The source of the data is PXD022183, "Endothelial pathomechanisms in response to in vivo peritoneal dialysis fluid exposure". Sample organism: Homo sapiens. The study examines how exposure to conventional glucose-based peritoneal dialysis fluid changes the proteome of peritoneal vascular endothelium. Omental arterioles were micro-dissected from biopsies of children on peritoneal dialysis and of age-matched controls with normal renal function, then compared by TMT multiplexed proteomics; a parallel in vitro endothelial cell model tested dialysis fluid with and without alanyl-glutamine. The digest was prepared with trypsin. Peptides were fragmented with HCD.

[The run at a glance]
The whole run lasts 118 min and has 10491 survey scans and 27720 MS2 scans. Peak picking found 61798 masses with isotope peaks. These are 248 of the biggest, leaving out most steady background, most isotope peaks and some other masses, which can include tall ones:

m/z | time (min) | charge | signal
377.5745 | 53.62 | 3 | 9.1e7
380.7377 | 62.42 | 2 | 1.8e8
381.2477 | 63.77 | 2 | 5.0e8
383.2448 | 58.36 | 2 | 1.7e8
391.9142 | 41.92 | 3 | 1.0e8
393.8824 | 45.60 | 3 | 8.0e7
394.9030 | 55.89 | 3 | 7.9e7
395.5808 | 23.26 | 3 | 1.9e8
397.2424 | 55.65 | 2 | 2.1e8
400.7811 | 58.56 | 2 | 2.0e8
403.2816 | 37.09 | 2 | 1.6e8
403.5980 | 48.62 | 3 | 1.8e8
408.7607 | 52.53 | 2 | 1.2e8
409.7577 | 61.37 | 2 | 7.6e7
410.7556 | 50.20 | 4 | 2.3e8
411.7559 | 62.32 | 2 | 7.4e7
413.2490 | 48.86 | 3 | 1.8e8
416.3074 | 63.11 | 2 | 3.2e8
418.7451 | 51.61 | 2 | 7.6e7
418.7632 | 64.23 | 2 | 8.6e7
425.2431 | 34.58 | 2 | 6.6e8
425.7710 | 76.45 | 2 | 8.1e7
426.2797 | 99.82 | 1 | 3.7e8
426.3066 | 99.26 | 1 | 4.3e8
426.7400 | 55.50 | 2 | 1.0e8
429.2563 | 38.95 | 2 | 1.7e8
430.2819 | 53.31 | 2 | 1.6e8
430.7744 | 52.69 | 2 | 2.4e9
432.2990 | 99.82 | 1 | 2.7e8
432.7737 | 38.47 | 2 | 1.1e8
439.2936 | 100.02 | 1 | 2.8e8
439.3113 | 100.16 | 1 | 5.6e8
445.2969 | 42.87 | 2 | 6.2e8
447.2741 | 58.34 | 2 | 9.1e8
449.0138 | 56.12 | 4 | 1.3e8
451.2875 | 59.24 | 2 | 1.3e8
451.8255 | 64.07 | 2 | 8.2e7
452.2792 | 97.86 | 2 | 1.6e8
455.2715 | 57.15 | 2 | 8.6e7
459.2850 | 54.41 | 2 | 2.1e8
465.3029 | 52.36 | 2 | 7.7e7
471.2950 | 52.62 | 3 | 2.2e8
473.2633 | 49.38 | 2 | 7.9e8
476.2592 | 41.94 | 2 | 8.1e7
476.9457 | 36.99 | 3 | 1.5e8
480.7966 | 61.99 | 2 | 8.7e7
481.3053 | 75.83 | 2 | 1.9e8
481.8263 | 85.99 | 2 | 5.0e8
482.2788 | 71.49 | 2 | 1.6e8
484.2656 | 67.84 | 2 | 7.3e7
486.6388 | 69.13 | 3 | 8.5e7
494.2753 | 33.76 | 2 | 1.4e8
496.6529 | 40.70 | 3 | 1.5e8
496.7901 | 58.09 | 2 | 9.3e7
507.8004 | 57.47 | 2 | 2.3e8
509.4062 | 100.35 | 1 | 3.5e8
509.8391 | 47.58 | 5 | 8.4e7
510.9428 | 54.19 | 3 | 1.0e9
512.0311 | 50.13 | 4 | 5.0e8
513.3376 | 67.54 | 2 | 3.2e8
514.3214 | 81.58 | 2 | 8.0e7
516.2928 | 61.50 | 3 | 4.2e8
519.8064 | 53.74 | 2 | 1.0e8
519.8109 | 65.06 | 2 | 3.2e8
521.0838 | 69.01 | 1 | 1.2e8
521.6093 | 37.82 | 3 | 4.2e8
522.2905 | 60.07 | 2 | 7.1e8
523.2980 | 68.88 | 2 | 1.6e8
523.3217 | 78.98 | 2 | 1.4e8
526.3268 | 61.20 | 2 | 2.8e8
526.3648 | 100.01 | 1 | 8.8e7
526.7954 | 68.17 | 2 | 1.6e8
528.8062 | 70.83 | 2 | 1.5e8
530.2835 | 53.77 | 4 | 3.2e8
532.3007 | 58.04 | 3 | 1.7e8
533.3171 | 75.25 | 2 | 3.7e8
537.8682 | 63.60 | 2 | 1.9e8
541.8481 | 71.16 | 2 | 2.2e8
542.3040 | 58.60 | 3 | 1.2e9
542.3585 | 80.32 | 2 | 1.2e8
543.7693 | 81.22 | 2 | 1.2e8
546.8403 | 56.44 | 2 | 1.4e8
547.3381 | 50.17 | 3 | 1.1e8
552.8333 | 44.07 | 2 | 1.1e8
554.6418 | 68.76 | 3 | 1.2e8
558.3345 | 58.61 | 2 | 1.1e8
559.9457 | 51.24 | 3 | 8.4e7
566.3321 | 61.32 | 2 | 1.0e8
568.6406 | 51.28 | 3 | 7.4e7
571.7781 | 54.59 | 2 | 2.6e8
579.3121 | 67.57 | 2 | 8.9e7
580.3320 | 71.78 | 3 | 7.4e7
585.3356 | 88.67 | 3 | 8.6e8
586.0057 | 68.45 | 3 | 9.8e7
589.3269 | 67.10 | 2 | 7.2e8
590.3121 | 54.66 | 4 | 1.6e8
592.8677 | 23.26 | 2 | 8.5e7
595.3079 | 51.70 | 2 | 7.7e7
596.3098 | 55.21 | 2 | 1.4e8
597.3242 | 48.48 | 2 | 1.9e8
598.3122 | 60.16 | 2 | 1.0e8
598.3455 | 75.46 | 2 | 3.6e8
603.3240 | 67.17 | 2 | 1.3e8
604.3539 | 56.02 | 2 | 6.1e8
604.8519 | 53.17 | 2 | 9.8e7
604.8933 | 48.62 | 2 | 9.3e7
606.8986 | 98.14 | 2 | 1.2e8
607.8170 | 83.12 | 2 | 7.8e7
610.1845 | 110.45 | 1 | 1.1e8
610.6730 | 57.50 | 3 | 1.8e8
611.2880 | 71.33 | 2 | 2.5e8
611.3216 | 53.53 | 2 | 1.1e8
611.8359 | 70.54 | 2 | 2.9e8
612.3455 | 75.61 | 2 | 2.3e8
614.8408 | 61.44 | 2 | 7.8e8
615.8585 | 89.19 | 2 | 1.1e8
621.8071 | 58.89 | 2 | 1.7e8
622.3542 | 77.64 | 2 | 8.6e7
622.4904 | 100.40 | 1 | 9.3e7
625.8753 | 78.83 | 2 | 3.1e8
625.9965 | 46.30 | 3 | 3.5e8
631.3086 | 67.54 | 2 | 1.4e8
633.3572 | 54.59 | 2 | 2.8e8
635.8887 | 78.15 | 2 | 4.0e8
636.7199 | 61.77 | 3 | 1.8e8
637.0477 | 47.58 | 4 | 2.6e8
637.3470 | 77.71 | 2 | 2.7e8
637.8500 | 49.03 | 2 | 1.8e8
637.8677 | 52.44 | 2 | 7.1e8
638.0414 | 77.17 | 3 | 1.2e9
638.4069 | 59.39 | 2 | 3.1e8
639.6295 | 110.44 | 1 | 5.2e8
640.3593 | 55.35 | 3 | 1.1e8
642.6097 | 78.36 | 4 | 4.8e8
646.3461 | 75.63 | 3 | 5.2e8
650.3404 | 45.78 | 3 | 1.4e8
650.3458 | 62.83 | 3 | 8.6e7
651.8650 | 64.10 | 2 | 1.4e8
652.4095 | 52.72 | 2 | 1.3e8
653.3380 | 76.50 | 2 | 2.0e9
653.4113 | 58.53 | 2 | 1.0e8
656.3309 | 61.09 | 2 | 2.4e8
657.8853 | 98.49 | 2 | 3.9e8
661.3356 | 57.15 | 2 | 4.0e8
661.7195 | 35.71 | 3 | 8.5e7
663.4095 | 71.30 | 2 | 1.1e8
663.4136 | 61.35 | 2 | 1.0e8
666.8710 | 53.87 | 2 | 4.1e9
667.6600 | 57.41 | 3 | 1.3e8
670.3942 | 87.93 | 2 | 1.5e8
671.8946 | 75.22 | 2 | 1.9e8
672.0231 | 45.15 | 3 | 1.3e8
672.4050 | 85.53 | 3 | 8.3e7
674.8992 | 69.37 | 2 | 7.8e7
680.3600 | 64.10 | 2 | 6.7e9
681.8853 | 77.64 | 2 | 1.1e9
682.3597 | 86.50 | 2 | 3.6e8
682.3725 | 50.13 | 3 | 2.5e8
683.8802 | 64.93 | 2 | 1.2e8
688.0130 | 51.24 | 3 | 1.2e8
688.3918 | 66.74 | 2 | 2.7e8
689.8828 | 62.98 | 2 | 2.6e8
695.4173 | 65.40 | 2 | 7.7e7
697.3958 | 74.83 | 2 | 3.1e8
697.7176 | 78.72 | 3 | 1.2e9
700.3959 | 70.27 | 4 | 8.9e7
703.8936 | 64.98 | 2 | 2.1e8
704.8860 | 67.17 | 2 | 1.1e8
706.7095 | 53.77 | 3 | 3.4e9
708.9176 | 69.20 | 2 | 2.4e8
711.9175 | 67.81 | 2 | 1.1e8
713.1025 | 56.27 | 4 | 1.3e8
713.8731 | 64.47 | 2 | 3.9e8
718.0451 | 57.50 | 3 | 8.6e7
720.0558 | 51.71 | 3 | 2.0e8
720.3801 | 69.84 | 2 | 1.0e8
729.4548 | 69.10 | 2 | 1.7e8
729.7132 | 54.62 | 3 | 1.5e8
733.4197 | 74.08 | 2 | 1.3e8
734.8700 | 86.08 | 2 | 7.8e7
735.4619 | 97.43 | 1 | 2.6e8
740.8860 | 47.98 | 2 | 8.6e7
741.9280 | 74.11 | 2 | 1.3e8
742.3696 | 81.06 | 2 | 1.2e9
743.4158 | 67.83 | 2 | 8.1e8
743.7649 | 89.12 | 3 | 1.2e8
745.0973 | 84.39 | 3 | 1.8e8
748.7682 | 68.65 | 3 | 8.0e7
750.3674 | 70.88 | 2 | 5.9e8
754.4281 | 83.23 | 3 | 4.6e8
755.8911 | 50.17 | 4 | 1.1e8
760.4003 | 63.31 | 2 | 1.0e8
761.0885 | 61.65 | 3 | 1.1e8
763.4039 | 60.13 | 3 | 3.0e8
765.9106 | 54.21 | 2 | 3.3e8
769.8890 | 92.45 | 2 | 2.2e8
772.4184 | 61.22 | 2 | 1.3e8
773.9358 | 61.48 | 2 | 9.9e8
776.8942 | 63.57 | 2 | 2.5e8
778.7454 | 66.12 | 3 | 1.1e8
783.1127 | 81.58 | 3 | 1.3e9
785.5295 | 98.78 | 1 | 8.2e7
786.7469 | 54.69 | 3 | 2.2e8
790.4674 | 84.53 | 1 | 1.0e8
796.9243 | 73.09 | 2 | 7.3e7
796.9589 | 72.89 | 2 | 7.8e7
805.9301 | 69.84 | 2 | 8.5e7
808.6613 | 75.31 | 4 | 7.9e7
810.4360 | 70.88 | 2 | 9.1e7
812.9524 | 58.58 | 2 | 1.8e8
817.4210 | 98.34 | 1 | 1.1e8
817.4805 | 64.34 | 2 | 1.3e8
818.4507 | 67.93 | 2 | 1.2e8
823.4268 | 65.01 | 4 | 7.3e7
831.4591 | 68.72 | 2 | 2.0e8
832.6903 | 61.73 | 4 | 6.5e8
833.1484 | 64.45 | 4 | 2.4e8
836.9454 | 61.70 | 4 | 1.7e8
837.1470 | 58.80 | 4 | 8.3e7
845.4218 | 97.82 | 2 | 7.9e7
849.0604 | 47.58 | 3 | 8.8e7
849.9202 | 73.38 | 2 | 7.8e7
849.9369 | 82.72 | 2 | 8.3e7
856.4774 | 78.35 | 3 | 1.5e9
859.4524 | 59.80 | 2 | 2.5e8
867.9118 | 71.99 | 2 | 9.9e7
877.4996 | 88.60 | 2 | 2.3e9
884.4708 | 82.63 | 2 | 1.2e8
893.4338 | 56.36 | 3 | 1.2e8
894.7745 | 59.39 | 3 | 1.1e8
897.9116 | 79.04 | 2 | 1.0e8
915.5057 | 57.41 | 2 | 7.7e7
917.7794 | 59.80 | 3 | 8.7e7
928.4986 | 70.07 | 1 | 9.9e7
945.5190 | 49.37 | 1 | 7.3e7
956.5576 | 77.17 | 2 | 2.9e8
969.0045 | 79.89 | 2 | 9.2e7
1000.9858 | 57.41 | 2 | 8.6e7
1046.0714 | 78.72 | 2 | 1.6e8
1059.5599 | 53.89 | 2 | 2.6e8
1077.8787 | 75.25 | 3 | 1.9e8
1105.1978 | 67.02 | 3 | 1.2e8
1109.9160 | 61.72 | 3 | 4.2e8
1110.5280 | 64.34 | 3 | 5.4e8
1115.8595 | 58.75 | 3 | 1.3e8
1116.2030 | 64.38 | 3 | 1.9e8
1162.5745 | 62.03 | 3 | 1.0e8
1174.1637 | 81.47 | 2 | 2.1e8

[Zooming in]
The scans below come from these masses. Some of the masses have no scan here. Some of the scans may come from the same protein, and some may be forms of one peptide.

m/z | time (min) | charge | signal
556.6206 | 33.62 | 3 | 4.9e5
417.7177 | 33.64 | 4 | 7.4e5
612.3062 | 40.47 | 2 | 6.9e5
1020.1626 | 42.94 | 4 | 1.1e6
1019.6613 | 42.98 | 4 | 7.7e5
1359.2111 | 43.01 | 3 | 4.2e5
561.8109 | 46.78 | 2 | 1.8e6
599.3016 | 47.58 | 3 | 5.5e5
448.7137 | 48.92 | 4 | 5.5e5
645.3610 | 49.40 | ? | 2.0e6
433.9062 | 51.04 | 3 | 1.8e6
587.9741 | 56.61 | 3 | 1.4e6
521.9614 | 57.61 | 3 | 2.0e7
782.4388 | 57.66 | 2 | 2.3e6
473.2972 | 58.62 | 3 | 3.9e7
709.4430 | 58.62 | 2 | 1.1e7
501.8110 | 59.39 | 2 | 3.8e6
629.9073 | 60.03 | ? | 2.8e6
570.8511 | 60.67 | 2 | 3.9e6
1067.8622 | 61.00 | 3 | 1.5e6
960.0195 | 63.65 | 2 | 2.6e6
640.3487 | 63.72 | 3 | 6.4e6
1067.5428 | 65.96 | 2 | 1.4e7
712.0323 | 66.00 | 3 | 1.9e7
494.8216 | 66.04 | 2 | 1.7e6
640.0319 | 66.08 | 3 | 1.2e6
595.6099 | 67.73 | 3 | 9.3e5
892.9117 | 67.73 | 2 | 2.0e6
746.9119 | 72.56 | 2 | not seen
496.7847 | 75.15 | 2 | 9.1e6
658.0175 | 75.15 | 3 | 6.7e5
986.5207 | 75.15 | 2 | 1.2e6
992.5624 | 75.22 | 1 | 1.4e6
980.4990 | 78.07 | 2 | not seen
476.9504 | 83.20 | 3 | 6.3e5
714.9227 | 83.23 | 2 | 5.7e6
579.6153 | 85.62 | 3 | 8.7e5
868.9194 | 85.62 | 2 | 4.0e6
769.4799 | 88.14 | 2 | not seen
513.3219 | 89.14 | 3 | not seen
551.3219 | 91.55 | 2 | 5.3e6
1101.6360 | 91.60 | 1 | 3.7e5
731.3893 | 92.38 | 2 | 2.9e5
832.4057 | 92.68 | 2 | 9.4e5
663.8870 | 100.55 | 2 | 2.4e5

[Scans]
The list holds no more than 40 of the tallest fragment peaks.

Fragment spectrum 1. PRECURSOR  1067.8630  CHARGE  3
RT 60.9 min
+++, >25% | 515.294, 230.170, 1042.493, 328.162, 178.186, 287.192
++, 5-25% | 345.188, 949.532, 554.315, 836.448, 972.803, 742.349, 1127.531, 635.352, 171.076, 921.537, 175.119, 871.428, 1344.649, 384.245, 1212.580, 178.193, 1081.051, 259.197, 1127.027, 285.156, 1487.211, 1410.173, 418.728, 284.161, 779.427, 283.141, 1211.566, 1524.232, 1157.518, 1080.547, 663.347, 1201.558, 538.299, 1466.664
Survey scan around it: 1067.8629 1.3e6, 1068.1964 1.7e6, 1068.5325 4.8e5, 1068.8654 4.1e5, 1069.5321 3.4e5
Assignment: no peptide assigned

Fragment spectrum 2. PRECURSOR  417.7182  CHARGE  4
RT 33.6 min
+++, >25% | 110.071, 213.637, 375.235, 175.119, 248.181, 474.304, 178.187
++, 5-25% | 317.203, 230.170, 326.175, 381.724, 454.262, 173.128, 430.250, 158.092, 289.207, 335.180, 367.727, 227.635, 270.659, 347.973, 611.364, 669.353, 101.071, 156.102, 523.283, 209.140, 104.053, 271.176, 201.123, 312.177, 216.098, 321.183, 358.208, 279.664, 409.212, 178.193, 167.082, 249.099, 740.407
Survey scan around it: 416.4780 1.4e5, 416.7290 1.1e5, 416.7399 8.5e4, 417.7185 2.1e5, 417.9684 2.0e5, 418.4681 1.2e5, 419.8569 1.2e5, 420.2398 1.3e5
Assignment: (+229.16)-SHSQMQEHVSLR, 99%
Source protein: Collagen alpha-1(VI) chain (COL6A1, P12109)
Marked peaks: y1 at 175.119, y3 at 375.235, y4 at 474.304, y5 at 611.364, y6 at 740.407, b1 at 317.203, b2 at 454.262, b2^2 at 227.635, b4 at 669.353, b4^2 at 335.180, y1-NH3 at 158.092, y2-NH3 at 271.176, y3-NH3 at 358.208, b3-H2O at 523.283, b4-H2O^2 at 326.175, a1 at 289.207, internal-SL-CO at 173.128, internal-SL at 201.123, internal-SQ at 216.098, immonium Q at 101.071, immonium M at 104.053, immonium H at 110.071, tag ion at 230.170

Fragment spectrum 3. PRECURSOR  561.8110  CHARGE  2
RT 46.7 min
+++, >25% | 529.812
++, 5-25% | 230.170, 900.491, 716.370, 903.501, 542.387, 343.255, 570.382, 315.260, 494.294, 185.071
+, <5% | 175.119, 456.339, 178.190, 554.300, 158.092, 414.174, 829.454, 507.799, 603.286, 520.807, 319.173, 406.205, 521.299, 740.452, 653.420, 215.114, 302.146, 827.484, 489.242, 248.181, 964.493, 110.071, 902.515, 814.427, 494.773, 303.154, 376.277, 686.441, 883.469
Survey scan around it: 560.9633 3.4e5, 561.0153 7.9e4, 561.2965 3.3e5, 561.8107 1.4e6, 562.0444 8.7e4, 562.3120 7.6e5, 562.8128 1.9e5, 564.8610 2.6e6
Assignment: (+229.16)-ILNM(+15.99)SSGR, 99%
Source protein: 3-hydroxyisobutyrate dehydrogenase, mitochondrial (HIBADH, P31937)
Marked peaks: y1 at 175.119, y3 at 319.173, y4 at 406.205, b1 at 343.255, b2 at 456.339, b3 at 570.382, y1-NH3 at 158.092, y2-NH3 at 215.114, y3-NH3 at 302.146, y5-CH4SO at 489.242, y6-CH4SO at 603.286, y7-CH4SO at 716.370, b4-CH4SO at 653.420, b5-CH4SO at 740.452, b6-CH4SO at 827.484, a1 at 315.260, a3 at 542.387, precursor-CH4SO^2 at 529.812, tag ion at 230.170

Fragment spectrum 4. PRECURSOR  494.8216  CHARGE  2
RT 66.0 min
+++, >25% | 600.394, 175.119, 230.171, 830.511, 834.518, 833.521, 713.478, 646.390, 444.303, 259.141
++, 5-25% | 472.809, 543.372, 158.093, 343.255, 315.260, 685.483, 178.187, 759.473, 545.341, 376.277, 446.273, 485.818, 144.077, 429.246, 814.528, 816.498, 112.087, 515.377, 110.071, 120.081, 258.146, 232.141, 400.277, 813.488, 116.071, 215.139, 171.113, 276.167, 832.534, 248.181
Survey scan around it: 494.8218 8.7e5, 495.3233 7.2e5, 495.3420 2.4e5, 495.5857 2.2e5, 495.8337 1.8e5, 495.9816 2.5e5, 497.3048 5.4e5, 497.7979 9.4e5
Assignment: (+229.16)-LTVGLTR, 99%
Source protein: Fibronectin (FN1, P02751)
Marked peaks: y1 at 175.119, y2 at 276.167, y4 at 446.273, y5 at 545.341, y6 at 646.390, b1 at 343.255, b2 at 444.303, b3 at 543.372, b4 at 600.394, b5 at 713.478, b6 at 814.528, y1-NH3 at 158.093, y2-NH3 at 259.141, y4-NH3 at 429.246, a1 at 315.260, a3 at 515.377, a5 at 685.483, precursor-H2O^2 at 485.818, internal-GL at 171.113, internal-LT at 215.139, internal-TVG at 258.146, immonium R-NH3 at 112.087, tag ion at 230.171

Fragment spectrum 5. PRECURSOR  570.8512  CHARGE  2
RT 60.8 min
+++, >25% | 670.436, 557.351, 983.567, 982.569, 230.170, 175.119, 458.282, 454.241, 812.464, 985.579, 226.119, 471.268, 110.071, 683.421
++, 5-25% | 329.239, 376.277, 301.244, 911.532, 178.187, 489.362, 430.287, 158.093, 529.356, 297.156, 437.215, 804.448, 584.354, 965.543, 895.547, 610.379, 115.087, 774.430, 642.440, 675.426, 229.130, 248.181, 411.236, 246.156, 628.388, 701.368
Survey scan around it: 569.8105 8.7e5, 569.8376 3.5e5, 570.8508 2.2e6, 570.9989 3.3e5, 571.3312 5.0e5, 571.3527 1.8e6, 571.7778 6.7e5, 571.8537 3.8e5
Assignment: (+229.16)-VEVLPQAR, 99%
Source protein: Cdc42 effector protein 1 (CDC42EP1, Q00587)
Marked peaks: y1 at 175.119, y2 at 246.156, y4 at 471.268, y5 at 584.354, y6 at 683.421, y7 at 812.464, b1 at 329.239, b2 at 458.282, b3 at 557.351, b4 at 670.436, b6 at 895.547, y1-NH3 at 158.093, y2-NH3 at 229.130, y4-NH3 at 454.241, a1 at 301.244, a2 at 430.287, a3 at 529.356, a4 at 642.440, internal-PQ at 226.119, internal-PQA at 297.156, tag ion at 230.170

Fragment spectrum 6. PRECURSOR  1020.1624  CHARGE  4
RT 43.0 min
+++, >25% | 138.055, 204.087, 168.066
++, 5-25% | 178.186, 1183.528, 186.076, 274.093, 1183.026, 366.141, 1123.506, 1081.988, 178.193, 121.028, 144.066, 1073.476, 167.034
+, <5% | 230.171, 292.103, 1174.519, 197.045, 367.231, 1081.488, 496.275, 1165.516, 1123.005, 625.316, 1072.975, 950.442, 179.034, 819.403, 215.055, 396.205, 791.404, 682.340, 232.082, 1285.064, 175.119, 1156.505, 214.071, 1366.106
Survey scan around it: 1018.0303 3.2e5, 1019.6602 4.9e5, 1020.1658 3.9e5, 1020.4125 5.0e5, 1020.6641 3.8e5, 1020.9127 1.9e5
Assignment: (+229.16)-HEEGHMLN(+1913.68)C(+57.02)TC(+57.02)FGQGR with an M+2 precursor, 90%
Source protein: Fibronectin (FN1, P02751)
Marked peaks: y1 at 175.119, b1 at 367.231, b2 at 496.275, b3 at 625.316, b4 at 682.340, b5 at 819.403, b6 at 950.442, a5 at 791.404, HexNAc fragment oxonium at 138.055, HexNAc fragment oxonium at 144.066, HexNAc-2H2O oxonium at 168.066, HexNAc-H2O oxonium at 186.076, HexNAc oxonium at 204.087, NeuAc-H2O oxonium at 274.093, NeuAc oxonium at 292.103, HexHexNAc oxonium at 366.141, Y0^2 at 1081.488, Y1^2 at 1183.026, tag ion at 230.171, Y0^2 M+1 at 1081.988, Y1^2 M+1 at 1183.528

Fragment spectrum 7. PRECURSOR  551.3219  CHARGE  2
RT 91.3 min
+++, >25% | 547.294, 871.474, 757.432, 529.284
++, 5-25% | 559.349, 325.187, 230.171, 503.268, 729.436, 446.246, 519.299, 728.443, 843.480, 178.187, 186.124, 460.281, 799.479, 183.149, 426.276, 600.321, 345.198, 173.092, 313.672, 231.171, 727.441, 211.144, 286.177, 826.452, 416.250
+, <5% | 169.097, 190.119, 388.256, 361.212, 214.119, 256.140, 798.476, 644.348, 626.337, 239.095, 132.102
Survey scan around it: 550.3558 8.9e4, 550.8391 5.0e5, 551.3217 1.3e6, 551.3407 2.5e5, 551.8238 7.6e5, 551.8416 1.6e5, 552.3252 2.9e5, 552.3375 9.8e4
Assignment: (+229.16)-DTTPLNVL, 99%
Source protein: Collagen alpha-1(VI) chain (COL6A1, P12109)
Marked peaks: y1 at 132.102, y2 at 231.171, b1 at 345.198, b2 at 446.246, b3 at 547.294, b4 at 644.348, b5 at 757.432, b6 at 871.474, b3-H2O at 529.284, b4-H2O at 626.337, a3 at 519.299, a5 at 729.436, a6 at 843.480, internal-PL-CO at 183.149, internal-NV-CO at 186.124, internal-PL at 211.144, internal-NV at 214.119, internal-PLN at 325.187, tag ion at 230.171

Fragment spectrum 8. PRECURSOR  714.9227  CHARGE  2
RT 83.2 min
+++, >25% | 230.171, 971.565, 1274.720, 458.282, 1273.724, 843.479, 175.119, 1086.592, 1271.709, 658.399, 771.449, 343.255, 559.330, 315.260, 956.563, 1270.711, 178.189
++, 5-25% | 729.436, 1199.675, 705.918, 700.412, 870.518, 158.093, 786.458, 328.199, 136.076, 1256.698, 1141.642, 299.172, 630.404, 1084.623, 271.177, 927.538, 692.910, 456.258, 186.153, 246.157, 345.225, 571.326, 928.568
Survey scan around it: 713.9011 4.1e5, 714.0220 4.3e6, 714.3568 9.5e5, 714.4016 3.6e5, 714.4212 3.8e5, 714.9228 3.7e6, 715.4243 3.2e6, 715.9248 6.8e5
Assignment: (+229.16)-LDTVAGGLQGLR, 99%
Source protein: EMILIN-1 (EMILIN1, Q9Y6C2)
Marked peaks: y1 at 175.119, y3 at 345.225, y7 at 700.412, y8 at 771.449, y9 at 870.518, y10 at 971.565, y11 at 1086.592, b1 at 343.255, b2 at 458.282, b3 at 559.330, b4 at 658.399, b5 at 729.436, b6 at 786.458, b7 at 843.479, b8 at 956.563, b9 at 1084.623, b10 at 1141.642, y1-NH3 at 158.093, y2-NH3 at 271.177, y3-NH3 at 328.199, y4-NH3 at 456.258, a1 at 315.260, a4 at 630.404, a8 at 928.568, precursor-H2O^2 at 705.918, internal-GLQ at 299.172, tag ion at 230.171

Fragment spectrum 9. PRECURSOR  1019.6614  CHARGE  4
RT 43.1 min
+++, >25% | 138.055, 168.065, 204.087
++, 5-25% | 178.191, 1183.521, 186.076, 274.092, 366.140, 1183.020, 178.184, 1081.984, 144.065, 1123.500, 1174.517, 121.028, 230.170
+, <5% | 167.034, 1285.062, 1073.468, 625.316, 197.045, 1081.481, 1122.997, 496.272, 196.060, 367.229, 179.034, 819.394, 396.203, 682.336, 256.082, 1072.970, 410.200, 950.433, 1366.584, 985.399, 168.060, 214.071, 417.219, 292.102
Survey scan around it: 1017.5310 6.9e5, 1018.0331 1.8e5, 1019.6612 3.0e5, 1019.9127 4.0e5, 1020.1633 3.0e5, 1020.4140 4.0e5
Assignment: (+229.16)-HEEGHMLN(+1913.68)C(+57.02)TC(+57.02)FGQGR, 90%
Source protein: Fibronectin (FN1, P02751)
Marked peaks: y4 at 417.219, y8 at 985.399, b1 at 367.229, b2 at 496.272, b3 at 625.316, b4 at 682.336, b5 at 819.394, b5^2 at 410.200, b6 at 950.433, HexNAc fragment oxonium at 138.055, HexNAc fragment oxonium at 144.065, HexNAc-2H2O oxonium at 168.065, HexNAc-H2O oxonium at 186.076, HexNAc oxonium at 204.087, NeuAc-H2O oxonium at 274.092, NeuAc oxonium at 292.102, HexHexNAc oxonium at 366.140, Y0^2 at 1081.481, Y1^2 at 1183.020, tag ion at 230.170, Y0^2 M+1 at 1081.984, Y1^2 M+1 at 1183.521

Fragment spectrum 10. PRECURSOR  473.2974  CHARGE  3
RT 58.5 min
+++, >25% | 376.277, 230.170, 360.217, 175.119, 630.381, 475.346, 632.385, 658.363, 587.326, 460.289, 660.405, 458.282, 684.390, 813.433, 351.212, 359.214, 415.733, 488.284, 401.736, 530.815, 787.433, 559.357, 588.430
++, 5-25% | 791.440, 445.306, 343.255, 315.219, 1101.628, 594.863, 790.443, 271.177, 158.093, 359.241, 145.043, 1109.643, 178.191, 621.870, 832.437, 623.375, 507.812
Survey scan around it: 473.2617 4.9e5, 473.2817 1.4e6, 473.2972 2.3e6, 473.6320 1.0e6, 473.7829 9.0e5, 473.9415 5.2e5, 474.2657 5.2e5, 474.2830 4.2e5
Assignment: (+229.16)-LSRDELVK(+229.16), 99%
Source protein: Collagen alpha-1(VI) chain (COL6A1, P12109)
Marked peaks: y1 at 376.277, y2 at 475.346, y3 at 588.430, y4^2 at 359.241, y7^3 at 359.214, b1 at 343.255, b4^2 at 351.212, b5^2 at 415.733, b4-NH3 at 684.390, b5-NH3 at 813.433, tag ion at 230.170

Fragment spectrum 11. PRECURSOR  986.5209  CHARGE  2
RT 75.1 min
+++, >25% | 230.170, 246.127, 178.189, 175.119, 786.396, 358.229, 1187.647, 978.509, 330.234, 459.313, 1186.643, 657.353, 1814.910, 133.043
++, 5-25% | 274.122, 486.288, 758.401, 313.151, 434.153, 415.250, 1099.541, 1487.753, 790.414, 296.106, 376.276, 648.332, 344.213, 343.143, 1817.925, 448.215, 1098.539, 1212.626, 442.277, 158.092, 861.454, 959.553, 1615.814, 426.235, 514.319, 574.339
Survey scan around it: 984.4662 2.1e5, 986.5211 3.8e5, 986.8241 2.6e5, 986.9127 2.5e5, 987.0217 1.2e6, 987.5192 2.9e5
Assignment: (+229.16)-QQGNEPSQILSLTGDR, 99%
Source protein: Nucleoporin Nup43 (NUP43, Q8NFH3)
Marked peaks: y1 at 175.119, y4 at 448.215, y6 at 648.332, y11 at 1186.643, b1 at 358.229, b2 at 486.288, b4 at 657.353, b5 at 786.396, b8 at 1098.539, y1-NH3 at 158.092, a1 at 330.234, a5 at 758.401, internal-PSQ at 313.151, internal-PSQI at 426.235, tag ion at 230.170, b8 M+1 at 1099.541

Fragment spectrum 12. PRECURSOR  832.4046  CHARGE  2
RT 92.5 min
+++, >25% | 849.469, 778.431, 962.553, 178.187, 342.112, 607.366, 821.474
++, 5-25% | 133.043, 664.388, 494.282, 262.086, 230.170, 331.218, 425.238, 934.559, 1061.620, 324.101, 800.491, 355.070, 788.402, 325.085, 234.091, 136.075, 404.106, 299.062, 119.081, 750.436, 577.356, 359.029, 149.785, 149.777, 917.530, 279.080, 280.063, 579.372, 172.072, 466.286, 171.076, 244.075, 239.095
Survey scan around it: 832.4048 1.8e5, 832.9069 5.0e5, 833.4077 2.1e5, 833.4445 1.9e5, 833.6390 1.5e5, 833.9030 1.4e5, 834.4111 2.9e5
Assignment: (+229.16)-TYLGNALVC(+57.02)TC(+57.02)Y, 99%
Source protein: Fibronectin (FN1, P02751)
Marked peaks: y2 at 342.112, b1 at 331.218, b2 at 494.282, b3 at 607.366, b4 at 664.388, b5 at 778.431, b6 at 849.469, b7 at 962.553, b8 at 1061.620, y2-H2O at 324.101, a2 at 466.286, a3 at 579.372, a5 at 750.436, a6 at 821.474, a7 at 934.559, internal-GN at 172.072, internal-C(+57.02)T-CO at 234.091, internal-C(+57.02)T-H2O at 244.075, internal-C(+57.02)T at 262.086, immonium C(cam) at 133.043, immonium Y at 136.075, tag ion at 230.170

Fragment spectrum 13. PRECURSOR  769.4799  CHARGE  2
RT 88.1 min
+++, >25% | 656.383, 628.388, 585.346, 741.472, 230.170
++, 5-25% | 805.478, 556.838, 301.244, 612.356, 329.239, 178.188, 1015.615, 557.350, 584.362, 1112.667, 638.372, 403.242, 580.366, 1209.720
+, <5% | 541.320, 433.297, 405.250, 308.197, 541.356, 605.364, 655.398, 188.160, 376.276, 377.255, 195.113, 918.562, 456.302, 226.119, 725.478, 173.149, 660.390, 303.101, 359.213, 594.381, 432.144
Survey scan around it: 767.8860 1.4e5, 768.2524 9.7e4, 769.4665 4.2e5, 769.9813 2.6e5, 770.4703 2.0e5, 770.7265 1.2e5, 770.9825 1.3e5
Assignment: (+229.16)-VPPPLPQFGK(+229.16), 99%
Source protein: Creatine kinase S-type, mitochondrial (CKMT2, P17540)
Marked peaks: y1 at 376.276, y2 at 433.297, y3 at 580.366, y5 at 805.478, y5^2 at 403.242, y6 at 918.562, y7 at 1015.615, y8 at 1112.667, y8^2 at 556.838, y9 at 1209.720, y9^2 at 605.364, b1 at 329.239, a1 at 301.244, internal-PPL at 308.197, internal-PPPL at 405.250, tag ion at 230.170

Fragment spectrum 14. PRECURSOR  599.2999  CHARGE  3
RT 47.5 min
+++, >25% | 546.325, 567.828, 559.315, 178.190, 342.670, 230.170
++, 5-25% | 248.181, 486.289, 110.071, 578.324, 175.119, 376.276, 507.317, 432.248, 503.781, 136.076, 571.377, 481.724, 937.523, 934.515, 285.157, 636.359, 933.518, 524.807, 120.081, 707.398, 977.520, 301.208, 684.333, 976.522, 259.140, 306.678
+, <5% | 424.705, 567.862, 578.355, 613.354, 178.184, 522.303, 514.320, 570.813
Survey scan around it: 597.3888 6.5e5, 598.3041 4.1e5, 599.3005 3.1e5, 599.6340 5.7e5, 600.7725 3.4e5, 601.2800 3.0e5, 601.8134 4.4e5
Assignment: (+229.16)-AMHDYNQAEMK(+229.16), 99%
Source protein: Syntaxin-11 (STX11, O75558)
Marked peaks: y1 at 376.276, y2 at 507.317, y3 at 636.359, y4 at 707.398, b1 at 301.208, b2 at 432.248, b3^2 at 285.157, b4 at 684.333, b4^2 at 342.670, immonium H at 110.071, immonium Y at 136.076, tag ion at 230.170

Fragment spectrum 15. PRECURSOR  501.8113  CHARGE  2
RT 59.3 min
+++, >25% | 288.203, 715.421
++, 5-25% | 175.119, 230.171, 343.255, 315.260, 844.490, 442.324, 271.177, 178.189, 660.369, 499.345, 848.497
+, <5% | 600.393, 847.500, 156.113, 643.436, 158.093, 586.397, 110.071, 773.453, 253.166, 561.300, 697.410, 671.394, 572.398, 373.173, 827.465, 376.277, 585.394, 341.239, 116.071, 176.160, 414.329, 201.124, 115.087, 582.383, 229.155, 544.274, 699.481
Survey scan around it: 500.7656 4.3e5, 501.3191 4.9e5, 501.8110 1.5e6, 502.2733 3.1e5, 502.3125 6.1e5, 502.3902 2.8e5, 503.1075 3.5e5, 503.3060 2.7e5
Assignment: (+229.16)-IVGTDIR, 99%
Source protein: E3 ubiquitin-protein ligase RNF123 (RNF123, Q5XPI4)
Marked peaks: y1 at 175.119, y2 at 288.203, y5 at 561.300, y6 at 660.369, b1 at 343.255, b2 at 442.324, b3 at 499.345, b4 at 600.393, b5 at 715.421, y1-NH3 at 158.093, y2-NH3 at 271.177, y5-NH3 at 544.274, b4-H2O at 582.383, b5-H2O at 697.410, a1 at 315.260, a2 at 414.329, a4 at 572.398, internal-VGTD at 373.173, tag ion at 230.171

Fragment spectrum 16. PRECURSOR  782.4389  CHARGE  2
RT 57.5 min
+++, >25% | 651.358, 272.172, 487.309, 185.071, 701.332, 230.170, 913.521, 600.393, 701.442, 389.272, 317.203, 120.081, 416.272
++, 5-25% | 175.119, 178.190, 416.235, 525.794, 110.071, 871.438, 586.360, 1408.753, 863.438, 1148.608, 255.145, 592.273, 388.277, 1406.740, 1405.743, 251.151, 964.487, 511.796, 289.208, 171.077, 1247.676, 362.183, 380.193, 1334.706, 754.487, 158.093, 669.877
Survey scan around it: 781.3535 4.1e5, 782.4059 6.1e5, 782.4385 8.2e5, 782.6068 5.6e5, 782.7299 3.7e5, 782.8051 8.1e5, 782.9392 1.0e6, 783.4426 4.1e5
Assignment: (+229.16)-SVAITPDHLEPR, 99%
Source protein: Collagen alpha-1(VI) chain (COL6A1, P12109)
Marked peaks: y1 at 175.119, y2 at 272.172, y5 at 651.358, y7 at 863.438, y8 at 964.487, y10 at 1148.608, y11 at 1247.676, b1 at 317.203, b2 at 416.272, b3 at 487.309, b4 at 600.393, b5 at 701.442, b7 at 913.521, b8^2 at 525.794, y1-NH3 at 158.093, y2-NH3 at 255.145, a1 at 289.208, a2 at 388.277, internal-HL at 251.151, internal-HLE-H2O at 362.183, internal-HLE at 380.193, internal-PDHLE at 592.273, immonium H at 110.071, tag ion at 230.170

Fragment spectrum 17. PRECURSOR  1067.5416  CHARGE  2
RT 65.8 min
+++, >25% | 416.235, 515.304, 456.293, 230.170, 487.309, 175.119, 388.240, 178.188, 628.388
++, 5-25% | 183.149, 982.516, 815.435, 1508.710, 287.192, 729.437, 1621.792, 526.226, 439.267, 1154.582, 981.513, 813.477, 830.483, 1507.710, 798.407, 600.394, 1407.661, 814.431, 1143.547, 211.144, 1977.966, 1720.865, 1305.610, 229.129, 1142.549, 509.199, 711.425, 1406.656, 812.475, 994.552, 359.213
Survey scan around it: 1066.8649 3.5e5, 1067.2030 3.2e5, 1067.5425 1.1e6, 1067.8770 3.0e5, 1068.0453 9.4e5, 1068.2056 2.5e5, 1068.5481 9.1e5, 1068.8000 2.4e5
Assignment: (+229.16)-GEVITTYC(+57.02)PANNEPIAR, 99%
Source protein: Alpha-aminoadipic semialdehyde dehydrogenase (ALDH7A1, P49419)
Marked peaks: y1 at 175.119, y4 at 456.293, y9 at 981.513, b1 at 287.192, b2 at 416.235, b3 at 515.304, b4 at 628.388, b5 at 729.437, b6 at 830.483, y2-NH3 at 229.129, y4-NH3 at 439.267, b5-H2O at 711.425, b6-H2O at 812.475, a2 at 388.240, a3 at 487.309, a4 at 600.394, internal-PI-CO at 183.149, internal-PI at 211.144, internal-PANNE at 526.226, tag ion at 230.170

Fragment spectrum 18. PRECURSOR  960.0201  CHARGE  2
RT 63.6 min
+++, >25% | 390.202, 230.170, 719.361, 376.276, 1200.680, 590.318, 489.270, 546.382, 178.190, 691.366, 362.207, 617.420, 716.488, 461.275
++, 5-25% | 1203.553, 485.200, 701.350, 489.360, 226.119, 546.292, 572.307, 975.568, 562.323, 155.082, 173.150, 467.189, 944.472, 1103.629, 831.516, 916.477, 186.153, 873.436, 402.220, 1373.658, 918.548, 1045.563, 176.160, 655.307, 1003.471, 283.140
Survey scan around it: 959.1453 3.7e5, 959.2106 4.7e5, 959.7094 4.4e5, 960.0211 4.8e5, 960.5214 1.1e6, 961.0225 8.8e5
Assignment: (+229.16)-C(+57.02)VTEPGAGSDVAGIK(+229.16), 99%
Source protein: Medium-chain specific acyl-CoA dehydrogenase, mitochondrial (ACADM, P11310)
Marked peaks: y1 at 376.276, y2 at 489.360, y3 at 546.382, y4 at 617.420, y5 at 716.488, y6 at 831.516, y7 at 918.548, y8 at 975.568, y10 at 1103.629, y11 at 1200.680, b1 at 390.202, b2 at 489.270, b3 at 590.318, b4 at 719.361, b6 at 873.436, b7 at 944.472, b10 at 1203.553, b12 at 1373.658, b3-H2O at 572.307, b4-H2O at 701.350, a1 at 362.207, a2 at 461.275, a3 at 562.323, a4 at 691.366, a7 at 916.477, internal-PG at 155.082, internal-PGA at 226.119, internal-PGAG at 283.140, internal-PGAGSD at 485.200, tag ion at 230.170

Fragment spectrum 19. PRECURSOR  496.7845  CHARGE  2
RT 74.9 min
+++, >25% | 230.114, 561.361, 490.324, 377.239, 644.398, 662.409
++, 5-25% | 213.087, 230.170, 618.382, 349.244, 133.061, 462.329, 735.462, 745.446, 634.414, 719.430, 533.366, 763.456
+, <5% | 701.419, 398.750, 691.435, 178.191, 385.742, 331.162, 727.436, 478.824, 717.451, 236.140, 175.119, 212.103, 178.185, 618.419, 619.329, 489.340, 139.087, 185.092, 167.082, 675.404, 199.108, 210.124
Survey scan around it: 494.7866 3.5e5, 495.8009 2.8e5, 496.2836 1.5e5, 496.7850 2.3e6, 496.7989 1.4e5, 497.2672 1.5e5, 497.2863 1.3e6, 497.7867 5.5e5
Assignment: (+229.16)-FLATTPN, 99%
Source protein: Fibronectin (FN1, P02751)
Marked peaks: y1 at 133.061, y2 at 230.114, y3 at 331.162, b1 at 377.239, b2 at 490.324, b3 at 561.361, b4 at 662.409, b5 at 763.456, y2-H2O at 212.103, y2-NH3 at 213.087, b4-H2O at 644.398, b5-H2O at 745.446, a1 at 349.244, a2 at 462.329, a3 at 533.366, a4 at 634.414, a5 at 735.462, internal-TP at 199.108, tag ion at 230.170

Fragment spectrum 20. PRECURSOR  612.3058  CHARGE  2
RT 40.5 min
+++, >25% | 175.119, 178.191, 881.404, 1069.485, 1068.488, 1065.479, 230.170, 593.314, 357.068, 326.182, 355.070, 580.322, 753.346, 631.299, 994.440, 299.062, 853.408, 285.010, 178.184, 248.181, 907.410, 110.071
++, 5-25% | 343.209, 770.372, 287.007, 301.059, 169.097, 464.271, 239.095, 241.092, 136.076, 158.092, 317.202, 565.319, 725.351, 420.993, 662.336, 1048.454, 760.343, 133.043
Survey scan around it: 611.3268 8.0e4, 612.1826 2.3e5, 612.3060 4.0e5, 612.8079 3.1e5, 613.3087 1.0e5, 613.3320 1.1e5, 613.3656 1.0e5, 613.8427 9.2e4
Assignment: (+229.16)-SFEC(+57.02)QPAR, 99%
Source protein: Collagen alpha-1(VI) chain (COL6A1, P12109)
Marked peaks: y1 at 175.119, y3 at 343.209, y5 at 631.299, y6 at 760.343, y7 at 907.410, b1 at 317.202, b2 at 464.271, b3 at 593.314, b4 at 753.346, b5 at 881.404, y1-NH3 at 158.092, y3-NH3 at 326.182, a3 at 565.319, a4 at 725.351, a5 at 853.408, immonium C(cam) at 133.043, tag ion at 230.170

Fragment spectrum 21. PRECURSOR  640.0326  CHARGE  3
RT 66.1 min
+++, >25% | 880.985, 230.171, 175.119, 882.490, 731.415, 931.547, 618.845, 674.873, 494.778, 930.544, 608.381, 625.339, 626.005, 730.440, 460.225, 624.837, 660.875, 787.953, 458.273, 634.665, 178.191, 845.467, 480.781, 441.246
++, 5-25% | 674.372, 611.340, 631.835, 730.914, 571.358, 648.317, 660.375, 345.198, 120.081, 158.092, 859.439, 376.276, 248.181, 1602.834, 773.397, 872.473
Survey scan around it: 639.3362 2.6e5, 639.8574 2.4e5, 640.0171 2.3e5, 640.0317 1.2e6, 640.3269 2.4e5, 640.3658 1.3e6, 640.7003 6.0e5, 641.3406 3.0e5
Assignment: (+229.16)-DDNGK(+229.16)PYVLPSVR, 99%
Source protein: Aspartate aminotransferase, mitochondrial (GOT2, P00505)
Marked peaks: y1 at 175.119, y4 at 458.273, y5 at 571.358, y8 at 930.544, b1 at 345.198, b2 at 460.225, b5^2 at 494.778, b7^2 at 624.837, b8^2 at 674.372, b9^2 at 730.914, y1-NH3 at 158.092, y4-NH3 at 441.246, tag ion at 230.171, b7^2 M+1 at 625.339

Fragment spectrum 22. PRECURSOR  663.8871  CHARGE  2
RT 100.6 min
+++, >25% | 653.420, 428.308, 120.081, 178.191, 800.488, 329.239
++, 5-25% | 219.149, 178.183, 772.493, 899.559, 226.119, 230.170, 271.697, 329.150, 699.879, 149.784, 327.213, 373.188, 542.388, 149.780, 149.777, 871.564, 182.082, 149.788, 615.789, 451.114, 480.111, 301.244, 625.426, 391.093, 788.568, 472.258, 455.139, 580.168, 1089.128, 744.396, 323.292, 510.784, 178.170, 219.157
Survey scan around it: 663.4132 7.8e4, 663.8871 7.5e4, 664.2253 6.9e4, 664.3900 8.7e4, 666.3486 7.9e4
Assignment: (+229.16)-VVPQFVVFY, 99%
Source protein: Cytochrome b-c1 complex subunit 8 (UQCRQ, O14949)
Marked peaks: y1 at 182.082, y2 at 329.150, b1 at 329.239, b2 at 428.308, b4 at 653.420, b5 at 800.488, b6 at 899.559, a1 at 301.244, a4 at 625.426, a5 at 772.493, a6 at 871.564, internal-PQ at 226.119, internal-PQF at 373.188, internal-VPQF at 472.258, immonium F at 120.081, tag ion at 230.170

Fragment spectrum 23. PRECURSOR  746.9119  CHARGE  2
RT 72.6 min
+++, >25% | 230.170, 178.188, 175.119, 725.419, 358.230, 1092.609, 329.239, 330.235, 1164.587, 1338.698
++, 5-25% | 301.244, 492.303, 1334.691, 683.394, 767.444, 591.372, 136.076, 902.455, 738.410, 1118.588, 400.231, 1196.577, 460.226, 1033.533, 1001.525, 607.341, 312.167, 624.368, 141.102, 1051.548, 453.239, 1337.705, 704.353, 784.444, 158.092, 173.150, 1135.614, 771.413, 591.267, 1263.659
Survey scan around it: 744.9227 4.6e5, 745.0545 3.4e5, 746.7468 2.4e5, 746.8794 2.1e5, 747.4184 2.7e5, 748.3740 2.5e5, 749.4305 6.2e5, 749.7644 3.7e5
Assignment: (+229.16)-VYVMGGSQLGPR, 99%
Source protein: Kelch-like protein 31 (KLHL31, Q9H511)
Marked peaks: y1 at 175.119, y8 at 771.413, y9 at 902.455, y10 at 1001.525, y11 at 1164.587, b1 at 329.239, b2 at 492.303, b3 at 591.372, b8 at 1051.548, y1-NH3 at 158.092, y3-NH3 at 312.167, b8-H2O at 1033.533, a1 at 301.244, immonium Y at 136.076, tag ion at 230.170

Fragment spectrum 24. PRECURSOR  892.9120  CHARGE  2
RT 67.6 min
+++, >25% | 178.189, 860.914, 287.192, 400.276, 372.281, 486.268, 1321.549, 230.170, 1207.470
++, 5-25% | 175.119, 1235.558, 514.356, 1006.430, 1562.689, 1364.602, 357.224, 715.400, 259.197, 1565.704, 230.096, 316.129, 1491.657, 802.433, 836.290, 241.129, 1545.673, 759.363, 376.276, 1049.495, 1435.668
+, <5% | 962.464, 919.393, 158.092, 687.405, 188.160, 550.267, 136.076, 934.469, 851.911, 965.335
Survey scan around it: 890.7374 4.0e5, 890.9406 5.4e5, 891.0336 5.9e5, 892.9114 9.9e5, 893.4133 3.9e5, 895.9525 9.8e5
Assignment: (+229.16)-GLPW(+31.99)SC(+57.02)SADEVM(+15.99)R, 90%
Source protein: Heterogeneous nuclear ribonucleoprotein H2 (HNRNPH2, P55795)
Marked peaks: y1 at 175.119, y4 at 550.267, b1 at 287.192, b2 at 400.276, b4 at 715.400, b5 at 802.433, b6 at 962.464, b7 at 1049.495, b9 at 1235.558, b10 at 1364.602, y1-NH3 at 158.092, y3-CH4SO at 357.224, y4-CH4SO at 486.268, y7-CH4SO at 759.363, y8-CH4SO at 919.393, y9-CH4SO at 1006.430, y11-CH4SO at 1321.549, a1 at 259.197, a2 at 372.281, a4 at 687.405, a6 at 934.469, precursor-CH4SO^2 at 860.914, tag ion at 230.170

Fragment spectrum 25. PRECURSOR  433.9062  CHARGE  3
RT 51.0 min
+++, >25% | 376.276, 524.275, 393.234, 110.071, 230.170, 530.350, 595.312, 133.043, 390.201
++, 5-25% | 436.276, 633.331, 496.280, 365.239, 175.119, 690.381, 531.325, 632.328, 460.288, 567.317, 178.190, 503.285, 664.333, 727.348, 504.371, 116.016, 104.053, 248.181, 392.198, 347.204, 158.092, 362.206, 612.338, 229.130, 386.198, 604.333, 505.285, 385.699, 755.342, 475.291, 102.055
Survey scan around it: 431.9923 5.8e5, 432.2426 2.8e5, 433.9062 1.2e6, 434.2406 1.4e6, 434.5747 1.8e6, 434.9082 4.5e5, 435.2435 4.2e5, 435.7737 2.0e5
Assignment: (+229.16)-C(+57.02)LEHALTAR, 99%
Source protein: Retinol dehydrogenase 5 (RDH5, Q92781)
Marked peaks: y1 at 175.119, y3 at 347.204, y4 at 460.288, y5 at 531.325, b1 at 390.201, b2 at 503.285, b3 at 632.328, y1-NH3 at 158.092, y2-NH3 at 229.130, a1 at 362.206, a2 at 475.291, a3 at 604.333, immonium E at 102.055, immonium H at 110.071, immonium C(cam) at 133.043, tag ion at 230.170

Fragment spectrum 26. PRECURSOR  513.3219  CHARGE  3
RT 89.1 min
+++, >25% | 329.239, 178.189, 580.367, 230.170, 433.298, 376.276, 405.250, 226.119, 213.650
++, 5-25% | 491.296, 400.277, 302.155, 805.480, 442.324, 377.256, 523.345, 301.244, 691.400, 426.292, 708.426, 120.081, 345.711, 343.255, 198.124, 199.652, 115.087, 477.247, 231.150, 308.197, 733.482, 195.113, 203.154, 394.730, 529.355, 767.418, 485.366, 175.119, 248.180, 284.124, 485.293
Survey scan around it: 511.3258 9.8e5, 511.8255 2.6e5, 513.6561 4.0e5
The same neutral mass as scan 13, at another charge. The peaks in common include that scan's b1, y1, y2, y3 and y5.
Assignment: (+229.16)-VPPPLPQFGK(+229.16), 99%
Source protein: Creatine kinase S-type, mitochondrial (CKMT2, P17540)
Marked peaks: y1 at 376.276, y2 at 433.298, y3 at 580.367, y4 at 708.426, y5 at 805.480, b1 at 329.239, b2 at 426.292, b3 at 523.345, b5 at 733.482, y4-NH3 at 691.400, y5-NH3^2 at 394.730, a1 at 301.244, internal-PP at 195.113, internal-PQ-CO at 198.124, internal-PQ at 226.119, internal-PPL at 308.197, internal-PPPL at 405.250, immonium F at 120.081, tag ion at 230.170

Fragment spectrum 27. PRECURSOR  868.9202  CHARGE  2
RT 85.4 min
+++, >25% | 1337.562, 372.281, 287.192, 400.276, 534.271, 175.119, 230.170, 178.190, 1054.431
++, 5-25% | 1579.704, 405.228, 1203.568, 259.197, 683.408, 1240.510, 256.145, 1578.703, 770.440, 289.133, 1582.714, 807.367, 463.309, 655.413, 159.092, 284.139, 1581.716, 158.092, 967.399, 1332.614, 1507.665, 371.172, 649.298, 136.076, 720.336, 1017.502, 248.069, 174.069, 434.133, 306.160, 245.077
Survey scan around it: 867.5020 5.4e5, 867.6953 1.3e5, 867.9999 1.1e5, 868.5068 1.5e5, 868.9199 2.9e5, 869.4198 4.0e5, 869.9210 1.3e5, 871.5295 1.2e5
Against scan 24, this peptide measures about 47.98 Da lighter. Shared peaks include scan 24's b1, b2 and y1.
Assignment: (+229.16)-GLPWSC(+57.02)SADEVMR, 99%
Source protein: Heterogeneous nuclear ribonucleoprotein H2 (HNRNPH2, P55795)
Marked peaks: y1 at 175.119, y2 at 306.160, y3 at 405.228, y4 at 534.271, y5 at 649.298, y6 at 720.336, y7 at 807.367, y8 at 967.399, y9 at 1054.431, y10 at 1240.510, y11 at 1337.562, b1 at 287.192, b2 at 400.276, b4 at 683.408, b5 at 770.440, b7 at 1017.502, b9 at 1203.568, b10 at 1332.614, y1-NH3 at 158.092, y2-NH3 at 289.133, a1 at 259.197, a2 at 372.281, a4 at 655.413, internal-DE at 245.077, internal-SC(+57.02) at 248.069, internal-PW-CO at 256.145, internal-PW at 284.139, internal-PWS at 371.172, internal-C(+57.02)SAD at 434.133, immonium W at 159.092, tag ion at 230.170

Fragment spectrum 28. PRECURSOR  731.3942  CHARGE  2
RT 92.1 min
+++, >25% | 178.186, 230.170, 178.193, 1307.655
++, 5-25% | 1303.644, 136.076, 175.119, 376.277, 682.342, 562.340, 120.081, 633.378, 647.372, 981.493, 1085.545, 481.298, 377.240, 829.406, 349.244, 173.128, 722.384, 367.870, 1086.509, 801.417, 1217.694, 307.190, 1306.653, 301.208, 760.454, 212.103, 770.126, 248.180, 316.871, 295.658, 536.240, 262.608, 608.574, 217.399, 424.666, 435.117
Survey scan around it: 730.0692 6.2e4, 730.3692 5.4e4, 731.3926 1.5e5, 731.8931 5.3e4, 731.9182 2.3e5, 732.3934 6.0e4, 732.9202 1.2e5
Assignment: (+229.16)-FSAM(+15.99)FQEK(+229.16), 95%
Source protein: Apoptosis-stimulating of p53 protein 1 (PPP1R13B, Q96KQ4)
Marked peaks: y1 at 376.277, y3 at 633.378, y7 at 1085.545, b1 at 377.240, b4 at 682.342, b5 at 829.406, b7 at 1086.509, y6-NH3 at 981.493, a1 at 349.244, a5 at 801.417, precursor-H2O^2 at 722.384, immonium F at 120.081, tag ion at 230.170

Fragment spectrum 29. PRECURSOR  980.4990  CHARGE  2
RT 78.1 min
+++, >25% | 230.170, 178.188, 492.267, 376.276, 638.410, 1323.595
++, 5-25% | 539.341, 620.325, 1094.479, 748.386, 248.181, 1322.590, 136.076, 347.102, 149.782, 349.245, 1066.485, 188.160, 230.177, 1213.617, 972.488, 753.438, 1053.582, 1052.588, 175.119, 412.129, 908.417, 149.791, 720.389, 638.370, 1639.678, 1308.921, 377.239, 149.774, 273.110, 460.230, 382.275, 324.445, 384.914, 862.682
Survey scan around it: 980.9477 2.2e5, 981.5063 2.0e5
Assignment: (+229.16)-FDQQC(+57.02)GELDVYK(+229.16), 99%
Source protein: Guanylate cyclase soluble subunit alpha-1 (GUCY1A1, Q02108)
Marked peaks: y1 at 376.276, y2 at 539.341, y3 at 638.410, y4 at 753.438, y7 at 1052.588, b1 at 377.239, b2 at 492.267, b3 at 620.325, b4 at 748.386, b5 at 908.417, b7 at 1094.479, b9 at 1322.590, a1 at 349.245, a4 at 720.389, a7 at 1066.485, internal-C(+57.02)GE at 347.102, immonium Y at 136.076, tag ion at 230.170, y7 M+1 at 1053.582

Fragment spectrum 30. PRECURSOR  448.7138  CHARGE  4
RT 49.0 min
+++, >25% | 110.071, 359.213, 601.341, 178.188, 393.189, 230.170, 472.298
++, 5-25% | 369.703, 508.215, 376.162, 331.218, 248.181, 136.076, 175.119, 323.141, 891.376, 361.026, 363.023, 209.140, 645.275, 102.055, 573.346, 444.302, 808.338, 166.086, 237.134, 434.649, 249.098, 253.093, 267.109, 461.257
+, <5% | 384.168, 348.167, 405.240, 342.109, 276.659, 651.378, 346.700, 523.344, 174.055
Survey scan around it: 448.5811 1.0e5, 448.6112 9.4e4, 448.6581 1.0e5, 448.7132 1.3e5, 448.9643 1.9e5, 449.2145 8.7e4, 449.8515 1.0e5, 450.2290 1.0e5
Assignment: (+229.16)-EIEHVM(+15.99)YHDW(+31.99)R, 90%
Source protein: Small ribosomal subunit protein mS34 (MRPS34, P82930)
Marked peaks: y1 at 175.119, y2 at 393.189, y3 at 508.215, y4 at 645.275, y4^2 at 323.141, y5 at 808.338, b1 at 359.213, b2 at 472.298, b3 at 601.341, b4^2 at 369.703, y2-NH3 at 376.162, y6-CH4SO at 891.376, a1 at 331.218, a2 at 444.302, a3 at 573.346, internal-HV-CO at 209.140, internal-HV at 237.134, internal-EH-H2O at 249.098, internal-HD at 253.093, internal-EH at 267.109, internal-HVM(+15.99) at 384.168, immonium E at 102.055, immonium H at 110.071, immonium Y at 136.076, tag ion at 230.170

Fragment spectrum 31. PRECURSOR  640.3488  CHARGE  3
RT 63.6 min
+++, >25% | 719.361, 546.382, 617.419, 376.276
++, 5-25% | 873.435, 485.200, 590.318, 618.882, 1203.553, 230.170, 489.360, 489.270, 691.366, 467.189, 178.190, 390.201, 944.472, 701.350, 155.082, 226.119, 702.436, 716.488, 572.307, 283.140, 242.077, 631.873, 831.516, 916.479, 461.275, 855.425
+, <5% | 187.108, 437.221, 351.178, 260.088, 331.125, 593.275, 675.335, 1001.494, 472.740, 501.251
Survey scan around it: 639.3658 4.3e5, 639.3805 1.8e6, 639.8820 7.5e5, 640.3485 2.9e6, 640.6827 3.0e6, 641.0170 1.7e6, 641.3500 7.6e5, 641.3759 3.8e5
The same neutral mass as scan 18, at another charge and at about the same time. The peaks in common include scan 18's b7, b10, y1, y2, y3, y4, y5 and y6.
Assignment: (+229.16)-C(+57.02)VTEPGAGSDVAGIK(+229.16), 99%
Source protein: Medium-chain specific acyl-CoA dehydrogenase, mitochondrial (ACADM, P11310)
Marked peaks: y1 at 376.276, y2 at 489.360, y3 at 546.382, y4 at 617.419, y5 at 716.488, y6 at 831.516, b1 at 390.201, b2 at 489.270, b3 at 590.318, b4 at 719.361, b6 at 873.435, b7 at 944.472, b8 at 1001.494, b10 at 1203.553, b3-H2O at 572.307, b4-H2O at 701.350, b6-H2O at 855.425, a2 at 461.275, a4 at 691.366, a7 at 916.479, internal-PG at 155.082, internal-PGA at 226.119, internal-GSD-H2O at 242.077, internal-GSD at 260.088, internal-PGAG at 283.140, internal-AGSD at 331.125, internal-PGAGSD at 485.200, tag ion at 230.170

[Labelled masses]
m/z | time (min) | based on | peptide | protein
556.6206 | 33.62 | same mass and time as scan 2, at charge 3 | (+229.16)-SHSQMQEHVSLR | COL6A1
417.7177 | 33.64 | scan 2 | (+229.16)-SHSQMQEHVSLR | COL6A1
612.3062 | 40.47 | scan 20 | (+229.16)-SFEC(+57.02)QPAR | COL6A1
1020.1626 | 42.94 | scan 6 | (+229.16)-HEEGHMLN(+1913.68)C(+57.02)TC(+57.02)FGQGR with an M+2 precursor | FN1
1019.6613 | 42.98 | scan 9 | (+229.16)-HEEGHMLN(+1913.68)C(+57.02)TC(+57.02)FGQGR | FN1
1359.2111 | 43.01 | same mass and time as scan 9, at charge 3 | (+229.16)-HEEGHMLN(+1913.68)C(+57.02)TC(+57.02)FGQGR | FN1
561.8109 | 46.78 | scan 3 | (+229.16)-ILNM(+15.99)SSGR | HIBADH
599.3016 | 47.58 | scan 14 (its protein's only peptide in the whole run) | (+229.16)-AMHDYNQAEMK(+229.16) | STX11 (rests on one peptide)
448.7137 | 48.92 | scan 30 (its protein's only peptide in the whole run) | (+229.16)-EIEHVM(+15.99)YHDW(+31.99)R | MRPS34 (rests on one peptide)
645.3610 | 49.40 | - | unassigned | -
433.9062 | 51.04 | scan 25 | (+229.16)-C(+57.02)LEHALTAR | RDH5
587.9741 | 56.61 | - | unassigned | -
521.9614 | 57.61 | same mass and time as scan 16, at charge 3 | (+229.16)-SVAITPDHLEPR | COL6A1
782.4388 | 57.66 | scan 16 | (+229.16)-SVAITPDHLEPR | COL6A1
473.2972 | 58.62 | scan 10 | (+229.16)-LSRDELVK(+229.16) | COL6A1
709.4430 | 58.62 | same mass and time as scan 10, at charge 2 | (+229.16)-LSRDELVK(+229.16) | COL6A1
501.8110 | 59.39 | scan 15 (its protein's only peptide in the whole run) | (+229.16)-IVGTDIR | RNF123 (rests on one peptide)
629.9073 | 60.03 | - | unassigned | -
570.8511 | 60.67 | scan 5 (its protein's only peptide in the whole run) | (+229.16)-VEVLPQAR | CDC42EP1 (rests on one peptide)
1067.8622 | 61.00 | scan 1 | unassigned | -
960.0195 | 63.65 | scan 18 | (+229.16)-C(+57.02)VTEPGAGSDVAGIK(+229.16) | ACADM
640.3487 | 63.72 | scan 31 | (+229.16)-C(+57.02)VTEPGAGSDVAGIK(+229.16) | ACADM
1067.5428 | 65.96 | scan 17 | (+229.16)-GEVITTYC(+57.02)PANNEPIAR | ALDH7A1
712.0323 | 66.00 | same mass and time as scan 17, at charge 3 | (+229.16)-GEVITTYC(+57.02)PANNEPIAR | ALDH7A1
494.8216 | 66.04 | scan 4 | (+229.16)-LTVGLTR | FN1
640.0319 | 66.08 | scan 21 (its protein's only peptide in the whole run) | (+229.16)-DDNGK(+229.16)PYVLPSVR | GOT2 (rests on one peptide)
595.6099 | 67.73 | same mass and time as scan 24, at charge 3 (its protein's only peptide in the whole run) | (+229.16)-GLPW(+31.99)SC(+57.02)SADEVM(+15.99)R | HNRNPH2 (rests on one peptide)
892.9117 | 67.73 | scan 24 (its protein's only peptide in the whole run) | (+229.16)-GLPW(+31.99)SC(+57.02)SADEVM(+15.99)R | HNRNPH2 (rests on one peptide)
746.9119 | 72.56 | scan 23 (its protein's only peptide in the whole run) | (+229.16)-VYVMGGSQLGPR | KLHL31 (rests on one peptide)
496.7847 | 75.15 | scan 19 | (+229.16)-FLATTPN | FN1
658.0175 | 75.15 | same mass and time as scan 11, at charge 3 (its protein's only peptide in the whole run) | (+229.16)-QQGNEPSQILSLTGDR | NUP43 (rests on one peptide)
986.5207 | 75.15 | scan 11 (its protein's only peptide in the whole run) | (+229.16)-QQGNEPSQILSLTGDR | NUP43 (rests on one peptide)
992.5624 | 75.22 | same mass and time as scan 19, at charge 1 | (+229.16)-FLATTPN | FN1
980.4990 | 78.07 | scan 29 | (+229.16)-FDQQC(+57.02)GELDVYK(+229.16) | GUCY1A1
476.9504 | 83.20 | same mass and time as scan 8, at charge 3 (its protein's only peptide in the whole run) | (+229.16)-LDTVAGGLQGLR | EMILIN1 (rests on one peptide)
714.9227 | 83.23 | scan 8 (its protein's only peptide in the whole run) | (+229.16)-LDTVAGGLQGLR | EMILIN1 (rests on one peptide)
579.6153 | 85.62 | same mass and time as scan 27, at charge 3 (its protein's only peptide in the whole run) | (+229.16)-GLPWSC(+57.02)SADEVMR | HNRNPH2 (rests on one peptide)
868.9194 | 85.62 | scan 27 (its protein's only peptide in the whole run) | (+229.16)-GLPWSC(+57.02)SADEVMR | HNRNPH2 (rests on one peptide)
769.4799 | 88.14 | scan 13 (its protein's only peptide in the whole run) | (+229.16)-VPPPLPQFGK(+229.16) | CKMT2 (rests on one peptide)
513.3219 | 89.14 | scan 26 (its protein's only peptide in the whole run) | (+229.16)-VPPPLPQFGK(+229.16) | CKMT2 (rests on one peptide)
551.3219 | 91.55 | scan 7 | (+229.16)-DTTPLNVL | COL6A1
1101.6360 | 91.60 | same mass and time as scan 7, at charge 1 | (+229.16)-DTTPLNVL | COL6A1
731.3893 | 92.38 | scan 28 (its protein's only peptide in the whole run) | (+229.16)-FSAM(+15.99)FQEK(+229.16) | PPP1R13B (rests on one peptide)
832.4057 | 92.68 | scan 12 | (+229.16)-TYLGNALVC(+57.02)TC(+57.02)Y | FN1
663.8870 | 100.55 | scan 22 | (+229.16)-VVPQFVVFY | UQCRQ

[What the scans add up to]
- Scans 2, 7, 10, 16 and 20: 5 peptides of Collagen alpha-1(VI) chain (COL6A1, P12109). These scans cover residues 188-199, 249-256, 645-652, 666-677 and 737-744 of its 1028 residues.
- Scans 4, 6, 9, 12 and 19: 4 peptides of Fibronectin (FN1, P02751). These scans cover residues 68-79, 535-550, 1029-1035 and 2002-2008 of its 2477 residues.